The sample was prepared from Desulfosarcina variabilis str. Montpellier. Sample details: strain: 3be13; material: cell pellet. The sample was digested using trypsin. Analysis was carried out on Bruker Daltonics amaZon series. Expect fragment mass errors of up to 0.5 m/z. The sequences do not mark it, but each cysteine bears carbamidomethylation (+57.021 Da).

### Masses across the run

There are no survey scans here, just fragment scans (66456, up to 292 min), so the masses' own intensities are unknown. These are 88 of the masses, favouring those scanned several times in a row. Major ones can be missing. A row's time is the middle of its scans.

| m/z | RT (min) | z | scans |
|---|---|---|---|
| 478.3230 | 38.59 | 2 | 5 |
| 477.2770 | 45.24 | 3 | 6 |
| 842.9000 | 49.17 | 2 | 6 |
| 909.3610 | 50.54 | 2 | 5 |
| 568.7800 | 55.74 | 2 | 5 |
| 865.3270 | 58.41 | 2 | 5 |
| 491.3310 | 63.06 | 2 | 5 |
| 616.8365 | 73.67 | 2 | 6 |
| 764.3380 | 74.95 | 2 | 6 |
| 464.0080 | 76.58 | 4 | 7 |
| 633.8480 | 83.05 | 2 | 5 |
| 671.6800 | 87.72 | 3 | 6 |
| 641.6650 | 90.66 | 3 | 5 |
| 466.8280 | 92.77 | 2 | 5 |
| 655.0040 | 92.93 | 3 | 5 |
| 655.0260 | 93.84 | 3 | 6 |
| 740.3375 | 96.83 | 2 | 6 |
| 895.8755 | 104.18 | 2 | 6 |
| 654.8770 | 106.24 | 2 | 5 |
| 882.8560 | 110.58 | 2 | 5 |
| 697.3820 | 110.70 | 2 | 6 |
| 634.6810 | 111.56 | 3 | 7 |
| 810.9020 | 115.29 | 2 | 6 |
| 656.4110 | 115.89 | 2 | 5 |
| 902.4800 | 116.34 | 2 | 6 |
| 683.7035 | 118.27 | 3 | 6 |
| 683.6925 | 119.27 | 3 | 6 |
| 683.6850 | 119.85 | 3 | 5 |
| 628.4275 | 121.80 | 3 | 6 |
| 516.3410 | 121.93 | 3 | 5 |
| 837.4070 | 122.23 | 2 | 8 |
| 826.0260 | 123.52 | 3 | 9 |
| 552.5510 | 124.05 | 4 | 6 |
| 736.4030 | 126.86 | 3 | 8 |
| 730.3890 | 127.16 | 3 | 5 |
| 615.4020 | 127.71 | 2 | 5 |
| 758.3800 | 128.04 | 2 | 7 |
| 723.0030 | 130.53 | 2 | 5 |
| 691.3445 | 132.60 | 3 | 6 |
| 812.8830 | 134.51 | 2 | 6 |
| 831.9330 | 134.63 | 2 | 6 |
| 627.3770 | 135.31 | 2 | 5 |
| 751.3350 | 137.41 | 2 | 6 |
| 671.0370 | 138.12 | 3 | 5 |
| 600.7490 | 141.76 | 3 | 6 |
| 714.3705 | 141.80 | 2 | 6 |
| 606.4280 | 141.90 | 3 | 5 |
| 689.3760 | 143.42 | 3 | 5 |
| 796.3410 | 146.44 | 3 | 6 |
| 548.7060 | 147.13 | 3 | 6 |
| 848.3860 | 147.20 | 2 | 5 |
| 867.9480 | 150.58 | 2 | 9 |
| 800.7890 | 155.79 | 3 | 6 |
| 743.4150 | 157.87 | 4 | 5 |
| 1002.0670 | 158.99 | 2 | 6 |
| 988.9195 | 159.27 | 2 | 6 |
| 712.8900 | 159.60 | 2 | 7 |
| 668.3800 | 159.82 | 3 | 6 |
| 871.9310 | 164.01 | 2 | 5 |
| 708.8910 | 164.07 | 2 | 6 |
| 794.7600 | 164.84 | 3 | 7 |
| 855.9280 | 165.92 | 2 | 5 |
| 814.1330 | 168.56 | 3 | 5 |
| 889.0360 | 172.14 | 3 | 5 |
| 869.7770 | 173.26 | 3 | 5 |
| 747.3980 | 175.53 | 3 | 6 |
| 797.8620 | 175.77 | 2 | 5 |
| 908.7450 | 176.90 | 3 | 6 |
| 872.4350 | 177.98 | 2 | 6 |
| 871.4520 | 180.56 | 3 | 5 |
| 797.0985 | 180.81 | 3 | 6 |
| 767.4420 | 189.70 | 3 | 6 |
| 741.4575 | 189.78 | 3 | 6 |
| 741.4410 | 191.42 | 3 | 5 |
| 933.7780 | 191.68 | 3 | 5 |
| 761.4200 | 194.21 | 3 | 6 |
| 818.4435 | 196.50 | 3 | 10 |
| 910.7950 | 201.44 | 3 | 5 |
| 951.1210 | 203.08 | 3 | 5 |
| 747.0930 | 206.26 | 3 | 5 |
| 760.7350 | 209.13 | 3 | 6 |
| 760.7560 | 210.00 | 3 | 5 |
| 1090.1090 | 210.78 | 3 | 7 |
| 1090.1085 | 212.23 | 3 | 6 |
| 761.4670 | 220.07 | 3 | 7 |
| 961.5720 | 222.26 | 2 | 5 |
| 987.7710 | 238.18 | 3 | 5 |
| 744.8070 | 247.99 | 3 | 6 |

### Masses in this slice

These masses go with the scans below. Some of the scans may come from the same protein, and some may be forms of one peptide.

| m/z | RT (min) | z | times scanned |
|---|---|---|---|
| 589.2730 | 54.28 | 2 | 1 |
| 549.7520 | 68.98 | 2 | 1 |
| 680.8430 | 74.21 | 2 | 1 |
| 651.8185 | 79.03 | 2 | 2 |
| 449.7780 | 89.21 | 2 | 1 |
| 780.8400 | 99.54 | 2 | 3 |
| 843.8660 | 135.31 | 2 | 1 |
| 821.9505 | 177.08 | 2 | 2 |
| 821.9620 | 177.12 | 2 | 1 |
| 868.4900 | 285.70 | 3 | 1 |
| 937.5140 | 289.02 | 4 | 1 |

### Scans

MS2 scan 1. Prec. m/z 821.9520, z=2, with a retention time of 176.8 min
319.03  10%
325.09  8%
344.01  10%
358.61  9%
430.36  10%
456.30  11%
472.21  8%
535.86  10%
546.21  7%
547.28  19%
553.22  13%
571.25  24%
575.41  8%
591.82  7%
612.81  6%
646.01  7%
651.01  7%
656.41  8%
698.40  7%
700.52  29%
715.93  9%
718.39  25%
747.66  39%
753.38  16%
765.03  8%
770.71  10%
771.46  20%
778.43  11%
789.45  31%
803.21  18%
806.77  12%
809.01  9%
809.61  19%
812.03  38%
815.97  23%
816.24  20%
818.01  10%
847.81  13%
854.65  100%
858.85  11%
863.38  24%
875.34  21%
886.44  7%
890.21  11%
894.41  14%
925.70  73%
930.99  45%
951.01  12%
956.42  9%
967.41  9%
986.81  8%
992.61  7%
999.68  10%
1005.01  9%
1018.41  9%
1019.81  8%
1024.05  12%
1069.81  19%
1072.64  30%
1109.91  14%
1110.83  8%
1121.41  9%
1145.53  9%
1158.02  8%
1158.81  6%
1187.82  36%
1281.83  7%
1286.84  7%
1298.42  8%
Match: LEGGVDFAPVVEAIVK 0.99
Protein: 3-methyl-2-oxobutanoate hydroxymethyltransferase (panB_3, A0A5K7ZBB3, Desulfosarcina widdelii)
Explained peaks: [(854.65, "y8"), (925.70, "y9"), (1187.82, "y11"), (789.45, "b8"), (1072.64, "y10"), (700.52, "b7-H2O"), (718.39, "b7"), (571.25, "b6"), (771.46, "b8-H2O"), (553.22, "b6-H2O"), (456.30, "b5"), (430.36, "y4"), (967.41, "b10-H2O"), (1286.84, "y12"), (886.44, "b9")]

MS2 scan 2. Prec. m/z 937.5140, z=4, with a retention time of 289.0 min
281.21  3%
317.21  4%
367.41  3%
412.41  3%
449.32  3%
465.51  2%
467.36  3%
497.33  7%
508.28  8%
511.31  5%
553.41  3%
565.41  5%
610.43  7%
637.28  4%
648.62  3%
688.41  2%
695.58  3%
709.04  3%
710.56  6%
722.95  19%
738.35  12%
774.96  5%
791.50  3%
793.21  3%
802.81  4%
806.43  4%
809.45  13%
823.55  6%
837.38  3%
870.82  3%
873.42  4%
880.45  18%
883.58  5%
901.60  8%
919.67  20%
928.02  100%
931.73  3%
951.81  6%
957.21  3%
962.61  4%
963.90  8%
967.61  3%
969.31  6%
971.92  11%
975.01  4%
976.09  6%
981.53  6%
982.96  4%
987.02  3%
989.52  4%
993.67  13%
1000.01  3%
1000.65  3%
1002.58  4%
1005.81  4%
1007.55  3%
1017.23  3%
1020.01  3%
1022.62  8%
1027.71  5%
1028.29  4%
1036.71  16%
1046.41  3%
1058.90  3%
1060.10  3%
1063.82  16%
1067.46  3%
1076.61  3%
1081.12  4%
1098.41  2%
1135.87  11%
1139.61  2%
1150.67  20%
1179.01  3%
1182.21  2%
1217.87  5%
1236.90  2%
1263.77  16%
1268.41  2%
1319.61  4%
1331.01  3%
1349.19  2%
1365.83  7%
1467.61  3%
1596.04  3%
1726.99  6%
Match: DHVLGRPIEIETDLLTLATAIVPPNNEALAQFFK at M+1 0.60
Protein: 4Fe-4S ferredoxin (DSCW_47530, A0A5K7Z6B7, Desulfosarcina widdelii), if the peptide is right
Explained peaks: [(880.45, "y16^2"), (738.35, "b13^2 or y13^2"), (1726.99, "b32^2"), (806.43, "y7-H2O"), (1067.46, "y9")]

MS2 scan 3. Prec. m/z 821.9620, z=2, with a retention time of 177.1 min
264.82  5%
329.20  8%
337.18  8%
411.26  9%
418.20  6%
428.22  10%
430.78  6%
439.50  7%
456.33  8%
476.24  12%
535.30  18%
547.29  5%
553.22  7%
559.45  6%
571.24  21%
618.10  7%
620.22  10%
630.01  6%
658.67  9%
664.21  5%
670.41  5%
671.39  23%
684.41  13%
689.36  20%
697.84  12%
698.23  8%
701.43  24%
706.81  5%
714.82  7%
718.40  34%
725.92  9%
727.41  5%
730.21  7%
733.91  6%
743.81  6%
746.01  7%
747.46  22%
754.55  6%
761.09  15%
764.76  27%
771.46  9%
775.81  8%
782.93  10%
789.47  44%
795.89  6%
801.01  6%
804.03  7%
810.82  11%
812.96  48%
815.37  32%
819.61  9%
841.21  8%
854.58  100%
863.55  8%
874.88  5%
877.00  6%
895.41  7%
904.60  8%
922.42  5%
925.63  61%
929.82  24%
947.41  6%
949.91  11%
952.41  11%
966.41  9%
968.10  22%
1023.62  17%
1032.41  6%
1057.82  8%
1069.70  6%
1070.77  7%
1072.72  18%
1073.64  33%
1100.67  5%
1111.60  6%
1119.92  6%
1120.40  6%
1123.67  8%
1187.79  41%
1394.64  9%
Same precursor as scan 1 and at about the same time. Recurring here: that scan's b5, b6, b7, b8, y8, y9, y10 and y11.
Match: LEGGVDFAPVVEAIVK 0.90
Protein: 3-methyl-2-oxobutanoate hydroxymethyltransferase (panB_3, A0A5K7ZBB3, Desulfosarcina widdelii)
Explained peaks: [(854.58, "y8"), (925.63, "y9"), (812.96, "parent-H2O^2"), (789.47, "b8"), (1187.79, "y11"), (718.40, "b7"), (571.24, "b6"), (1072.72, "y10"), (428.22, "a5 or y8^2"), (771.46, "b8-H2O"), (329.20, "a4"), (456.33, "b5"), (553.22, "b6-H2O"), (559.45, "y5")]

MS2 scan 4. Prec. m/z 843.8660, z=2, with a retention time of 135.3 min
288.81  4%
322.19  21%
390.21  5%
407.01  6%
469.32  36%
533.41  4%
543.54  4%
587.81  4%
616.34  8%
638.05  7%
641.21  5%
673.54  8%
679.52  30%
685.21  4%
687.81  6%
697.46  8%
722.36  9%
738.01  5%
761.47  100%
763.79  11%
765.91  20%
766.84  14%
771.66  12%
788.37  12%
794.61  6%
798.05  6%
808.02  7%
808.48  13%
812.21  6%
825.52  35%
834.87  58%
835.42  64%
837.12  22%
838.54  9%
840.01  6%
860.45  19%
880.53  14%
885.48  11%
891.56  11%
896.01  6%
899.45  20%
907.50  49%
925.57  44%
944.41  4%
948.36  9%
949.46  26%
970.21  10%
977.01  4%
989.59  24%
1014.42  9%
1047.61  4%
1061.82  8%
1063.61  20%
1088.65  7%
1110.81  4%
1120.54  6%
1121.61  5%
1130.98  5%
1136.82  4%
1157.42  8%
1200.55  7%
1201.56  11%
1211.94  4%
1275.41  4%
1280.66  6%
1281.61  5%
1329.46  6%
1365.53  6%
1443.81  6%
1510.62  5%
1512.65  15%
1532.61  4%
Match: GVSYCATCDGFFFR 0.99
Protein: Thioredoxin reductase (DSCO28_42570, A0A5K7ZTZ4, Desulfosarcina ovata)
Explained peaks: [(834.87, "parent-H2O^2"), (469.32, "y3"), (322.19, "y2"), (765.91, "y12^2"), (899.45, "b8"), (1512.65, "b13"), (788.37, "y6"), (722.36, "y11^2 or b7-NH3"), (948.36, "y7"), (1014.42, "b9"), (673.54, "y5"), (616.34, "y4"), (1200.55, "b11-H2O"), (1365.53, "b12"), (1120.54, "y9"), (1280.66, "y10"), (1121.61, "y9 13C"), (390.21, "b4-NH3"), (1281.61, "y10 13C")]

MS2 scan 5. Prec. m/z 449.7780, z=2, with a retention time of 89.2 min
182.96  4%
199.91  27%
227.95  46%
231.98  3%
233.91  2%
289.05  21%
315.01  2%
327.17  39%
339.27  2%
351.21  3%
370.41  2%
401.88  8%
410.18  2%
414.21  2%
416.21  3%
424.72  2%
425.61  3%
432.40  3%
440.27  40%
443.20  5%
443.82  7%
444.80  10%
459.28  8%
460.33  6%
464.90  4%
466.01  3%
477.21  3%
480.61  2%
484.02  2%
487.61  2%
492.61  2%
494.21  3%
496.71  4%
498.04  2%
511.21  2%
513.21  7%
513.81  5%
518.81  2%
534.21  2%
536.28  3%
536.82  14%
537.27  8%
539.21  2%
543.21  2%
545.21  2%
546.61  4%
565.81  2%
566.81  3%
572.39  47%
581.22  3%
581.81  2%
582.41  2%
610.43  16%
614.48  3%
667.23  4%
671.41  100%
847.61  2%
Match: NIVIGLGGR 0.99
Protein: a variant or close relative of Formate--tetrahydrofolate ligase (fhs, A0A5K8A1M9, Desulfosarcina ovata)
Explained peaks: [(671.41, "y7"), (572.39, "y6"), (227.95, "b2"), (440.27, "b4"), (327.17, "b3"), (199.91, "a2"), (289.05, "y3"), (610.43, "b6"), (459.28, "y5"), (231.98, "y2")]

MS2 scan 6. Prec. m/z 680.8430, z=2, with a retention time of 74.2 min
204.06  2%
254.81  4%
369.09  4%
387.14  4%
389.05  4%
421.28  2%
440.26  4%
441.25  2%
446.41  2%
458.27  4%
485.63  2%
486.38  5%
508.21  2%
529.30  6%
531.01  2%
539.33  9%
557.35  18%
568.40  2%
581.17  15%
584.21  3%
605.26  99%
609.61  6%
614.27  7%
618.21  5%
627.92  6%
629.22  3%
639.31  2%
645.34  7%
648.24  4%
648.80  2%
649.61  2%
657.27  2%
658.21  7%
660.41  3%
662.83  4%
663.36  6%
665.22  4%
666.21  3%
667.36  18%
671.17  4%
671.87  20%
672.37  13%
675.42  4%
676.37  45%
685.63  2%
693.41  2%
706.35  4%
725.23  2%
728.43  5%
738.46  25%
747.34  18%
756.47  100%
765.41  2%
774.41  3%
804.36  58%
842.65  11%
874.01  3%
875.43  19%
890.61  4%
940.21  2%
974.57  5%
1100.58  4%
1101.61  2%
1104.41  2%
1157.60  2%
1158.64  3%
Match: VTWVAGAAPSGCGK 0.99
Protein: phosphoenolpyruvate carboxykinase (GTP) (DSCO28_40230, A0A5K7ZTB4, Desulfosarcina ovata)
Explained peaks: [(756.47, "b8"), (605.26, "y6"), (804.36, "y9"), (676.37, "y7"), (738.46, "b8-H2O"), (671.87, "parent-H2O^2"), (875.43, "y10"), (747.34, "y8"), (557.35, "b5"), (667.36, "b7-H2O"), (581.17, "y12^2"), (539.33, "b5-H2O"), (614.27, "b6"), (529.30, "a5"), (974.57, "y11"), (486.38, "b4"), (728.43, "a8"), (387.14, "b3"), (458.27, "a4"), (1157.60, "b12"), (508.21, "y5"), (421.28, "y4"), (204.06, "y2")]

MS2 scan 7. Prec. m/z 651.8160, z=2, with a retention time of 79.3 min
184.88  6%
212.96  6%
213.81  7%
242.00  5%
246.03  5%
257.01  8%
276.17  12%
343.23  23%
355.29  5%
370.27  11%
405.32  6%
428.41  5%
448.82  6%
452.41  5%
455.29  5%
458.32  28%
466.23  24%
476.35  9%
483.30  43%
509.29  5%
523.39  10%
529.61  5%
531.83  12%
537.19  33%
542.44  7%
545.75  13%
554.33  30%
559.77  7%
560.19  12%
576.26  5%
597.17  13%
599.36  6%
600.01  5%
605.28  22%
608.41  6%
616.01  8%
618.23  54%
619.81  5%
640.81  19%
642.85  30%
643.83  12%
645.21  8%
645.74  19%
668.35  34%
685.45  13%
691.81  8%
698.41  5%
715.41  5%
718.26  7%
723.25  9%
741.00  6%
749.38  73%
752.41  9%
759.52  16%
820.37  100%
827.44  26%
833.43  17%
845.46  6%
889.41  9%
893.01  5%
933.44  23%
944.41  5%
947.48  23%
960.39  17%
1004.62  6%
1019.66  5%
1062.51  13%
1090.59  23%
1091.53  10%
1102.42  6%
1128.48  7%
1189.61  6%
Match: IANAIAMCDPAR 0.99
Protein: phosphoenolpyruvate carboxykinase (GTP) (DSCO28_40230, A0A5K7ZTB4, Desulfosarcina ovata)
Explained peaks: [(820.37, "y7"), (749.38, "y6"), (618.23, "y5"), (483.30, "b5"), (668.35, "b7-NH3"), (554.33, "b6"), (642.85, "parent-H2O^2"), (458.32, "y4"), (827.44, "b8-H2O"), (466.23, "b5-NH3"), (343.23, "y3"), (933.44, "y8"), (960.39, "b9"), (685.45, "b7"), (370.27, "b4"), (559.77, "y10^2"), (1128.48, "b11"), (1189.61, "y11"), (845.46, "b8"), (1004.62, "y9"), (246.03, "y2"), (455.29, "a5")]

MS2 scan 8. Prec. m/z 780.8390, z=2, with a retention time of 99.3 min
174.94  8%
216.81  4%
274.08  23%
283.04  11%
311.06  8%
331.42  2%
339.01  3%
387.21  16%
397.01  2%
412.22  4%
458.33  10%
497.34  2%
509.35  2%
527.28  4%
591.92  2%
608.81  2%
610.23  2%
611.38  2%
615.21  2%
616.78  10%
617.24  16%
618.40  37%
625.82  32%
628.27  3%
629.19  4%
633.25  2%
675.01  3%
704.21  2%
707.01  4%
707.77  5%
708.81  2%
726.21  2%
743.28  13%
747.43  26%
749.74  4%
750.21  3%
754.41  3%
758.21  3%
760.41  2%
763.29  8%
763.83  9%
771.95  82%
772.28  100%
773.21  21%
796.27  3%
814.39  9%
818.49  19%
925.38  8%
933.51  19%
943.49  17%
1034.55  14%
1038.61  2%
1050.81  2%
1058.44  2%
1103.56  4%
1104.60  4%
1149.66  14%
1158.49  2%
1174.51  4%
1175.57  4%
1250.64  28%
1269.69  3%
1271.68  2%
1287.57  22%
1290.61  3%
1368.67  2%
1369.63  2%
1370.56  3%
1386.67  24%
Match: FYTDTDAECAIVR 0.99
Protein: Formate--tetrahydrofolate ligase (fhs, A0A5K8A1M9, Desulfosarcina ovata)
Explained peaks: [(772.28, "parent-H2O^2"), (618.40, "y5"), (625.82, "y11^2"), (1250.64, "y11"), (747.43, "y6"), (1386.67, "b12"), (274.08, "y2"), (1287.57, "b11"), (933.51, "y8"), (818.49, "y7"), (943.49, "b8"), (387.21, "y3"), (1034.55, "y9"), (1149.66, "y10"), (743.28, "b6"), (458.33, "y4"), (814.39, "b7"), (925.38, "b8-H2O"), (311.06, "b2"), (527.28, "b4"), (1174.51, "b10"), (412.22, "b3"), (1103.56, "b9"), (796.27, "b7-H2O"), (628.27, "b5"), (1269.69, "b11-H2O"), (1369.63, "b12-NH3"), (509.35, "b4-H2O"), (610.23, "b5-H2O"), (1368.67, "b12-H2O")]

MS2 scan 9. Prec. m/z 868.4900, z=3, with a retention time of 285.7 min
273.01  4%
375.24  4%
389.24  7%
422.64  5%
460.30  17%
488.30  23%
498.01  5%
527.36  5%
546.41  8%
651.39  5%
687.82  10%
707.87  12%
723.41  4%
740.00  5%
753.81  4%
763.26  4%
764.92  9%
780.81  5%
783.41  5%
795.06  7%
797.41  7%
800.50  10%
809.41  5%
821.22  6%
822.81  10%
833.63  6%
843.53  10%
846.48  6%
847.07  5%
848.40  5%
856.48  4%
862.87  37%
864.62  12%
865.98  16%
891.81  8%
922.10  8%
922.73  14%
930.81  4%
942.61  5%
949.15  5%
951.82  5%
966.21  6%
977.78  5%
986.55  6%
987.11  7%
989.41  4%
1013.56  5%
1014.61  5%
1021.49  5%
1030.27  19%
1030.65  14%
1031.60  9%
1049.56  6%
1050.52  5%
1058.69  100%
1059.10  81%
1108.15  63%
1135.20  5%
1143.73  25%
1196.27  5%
Match: FGIAVGSELMAILAVATDLADLKER 0.99
Protein: a variant or close relative of Formate--tetrahydrofolate ligase (fhs, A0A5K8A1M9, Desulfosarcina ovata)
Explained peaks: [(1058.69, "y20^2"), (1108.15, "y21^2"), (862.87, "parent-H2O^3"), (1143.73, "y22^2"), (488.30, "b5"), (1030.27, "y19^2 or b21^2"), (460.30, "a5"), (865.98, "y16^2"), (707.87, "y13^2"), (822.81, "b17^2"), (687.82, "b14^2"), (764.92, "y14^2"), (922.10, "y17^2"), (389.24, "b4"), (986.55, "y18^2"), (651.39, "y12^2")]

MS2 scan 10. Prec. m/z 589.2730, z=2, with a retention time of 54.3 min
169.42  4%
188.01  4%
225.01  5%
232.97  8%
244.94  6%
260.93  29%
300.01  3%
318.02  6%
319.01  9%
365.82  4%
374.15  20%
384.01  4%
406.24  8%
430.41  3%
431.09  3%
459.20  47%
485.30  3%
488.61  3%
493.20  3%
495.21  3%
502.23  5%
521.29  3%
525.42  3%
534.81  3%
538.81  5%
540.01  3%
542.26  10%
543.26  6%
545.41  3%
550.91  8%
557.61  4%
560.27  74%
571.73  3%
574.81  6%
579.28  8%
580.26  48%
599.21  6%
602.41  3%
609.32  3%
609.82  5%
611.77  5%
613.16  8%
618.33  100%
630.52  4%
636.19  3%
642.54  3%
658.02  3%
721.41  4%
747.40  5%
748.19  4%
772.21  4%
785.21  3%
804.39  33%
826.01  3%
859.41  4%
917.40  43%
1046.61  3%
Match: MELGEPDSSGR 0.99
Protein: 4Fe-4S ferredoxin (DSCW_47530, A0A5K7Z6B7, Desulfosarcina widdelii)
Explained peaks: [(618.33, "y6"), (560.27, "b5"), (580.26, "parent-H2O^2"), (459.20, "y9^2"), (917.40, "y9"), (804.39, "y8"), (260.93, "b2 or y5^2"), (374.15, "b3"), (542.26, "b5-H2O"), (319.01, "y3"), (232.97, "a2"), (406.24, "y4"), (747.40, "y7"), (859.41, "b8"), (1046.61, "y10"), (521.29, "y5")]

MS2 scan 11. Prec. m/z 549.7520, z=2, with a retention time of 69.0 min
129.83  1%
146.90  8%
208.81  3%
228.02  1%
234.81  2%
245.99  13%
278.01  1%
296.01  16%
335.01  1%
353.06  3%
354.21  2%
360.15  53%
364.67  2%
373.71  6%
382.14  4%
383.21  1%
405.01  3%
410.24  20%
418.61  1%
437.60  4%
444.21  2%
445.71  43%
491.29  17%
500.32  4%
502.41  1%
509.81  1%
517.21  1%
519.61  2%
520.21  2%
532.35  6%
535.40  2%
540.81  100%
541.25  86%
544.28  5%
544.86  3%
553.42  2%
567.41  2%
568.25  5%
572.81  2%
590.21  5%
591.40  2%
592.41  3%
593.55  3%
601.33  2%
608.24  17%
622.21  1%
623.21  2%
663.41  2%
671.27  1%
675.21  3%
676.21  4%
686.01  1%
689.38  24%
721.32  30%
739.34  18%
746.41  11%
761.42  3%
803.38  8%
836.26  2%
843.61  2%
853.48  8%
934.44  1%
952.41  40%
Match: [Gln->pyro-Glu]-QPSGGPTMNVK 0.99
Protein: Formate--tetrahydrofolate ligase (fhs, A0A5K8A1M9, Desulfosarcina ovata)
Explained peaks: [(540.81, "parent-H2O^2"), (360.15, "y3"), (445.71, "y9^2"), (952.41, "b10"), (721.32, "b8-H2O"), (689.38, "y6"), (410.24, "b5"), (739.34, "b8"), (491.29, "y4"), (608.24, "b7"), (296.01, "b3"), (245.99, "y2"), (746.41, "y7"), (853.48, "b9"), (803.38, "y8"), (373.71, "y7^2"), (590.21, "b7-H2O"), (382.14, "a5"), (592.41, "y5"), (353.06, "b4"), (591.40, "b7-H2O 13C")]

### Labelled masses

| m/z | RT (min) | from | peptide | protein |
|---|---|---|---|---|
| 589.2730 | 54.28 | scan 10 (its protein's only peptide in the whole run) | MELGEPDSSGR | 4Fe-4S ferredoxin (A0A5K7Z6B7) (rests on one peptide) |
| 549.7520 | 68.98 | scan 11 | [Gln->pyro-Glu]-QPSGGPTMNVK | fhs |
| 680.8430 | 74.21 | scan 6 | VTWVAGAAPSGCGK | phosphoenolpyruvate carboxykinase (GTP) (A0A5K7ZTB4) |
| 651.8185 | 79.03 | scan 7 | IANAIAMCDPAR | phosphoenolpyruvate carboxykinase (GTP) (A0A5K7ZTB4) |
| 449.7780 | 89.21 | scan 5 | NIVIGLGGR | a variant or close relative of fhs |
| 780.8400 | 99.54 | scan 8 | FYTDTDAECAIVR | fhs |
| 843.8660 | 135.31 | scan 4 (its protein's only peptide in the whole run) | GVSYCATCDGFFFR | Thioredoxin reductase (A0A5K7ZTZ4) (rests on one peptide) |
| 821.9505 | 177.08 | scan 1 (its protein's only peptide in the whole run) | LEGGVDFAPVVEAIVK | 3-methyl-2-oxobutanoate hydroxymethyltransferase (A0A5K7ZBB3) (rests on one peptide) |
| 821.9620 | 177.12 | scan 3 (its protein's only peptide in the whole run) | LEGGVDFAPVVEAIVK | 3-methyl-2-oxobutanoate hydroxymethyltransferase (A0A5K7ZBB3) (rests on one peptide) |
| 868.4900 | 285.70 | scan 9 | FGIAVGSELMAILAVATDLADLKER | a variant or close relative of fhs |
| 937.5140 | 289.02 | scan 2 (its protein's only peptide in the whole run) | DHVLGRPIEIETDLLTLATAIVPPNNEALAQFFK at M+1 (uncertain) | 4Fe-4S ferredoxin (A0A5K7Z6B7), if the peptide is right (rests on one peptide) |

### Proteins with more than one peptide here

- Scans 5, 8, 9 and 11: 4 peptides of Formate--tetrahydrofolate ligase (fhs, A0A5K8A1M9, Desulfosarcina ovata) or of its close relatives.
- Scans 6 and 7: 2 peptides of phosphoenolpyruvate carboxykinase (GTP) (DSCO28_40230, A0A5K7ZTB4, Desulfosarcina ovata). These scans cover residues 51-62 and 282-295 of its 653 residues.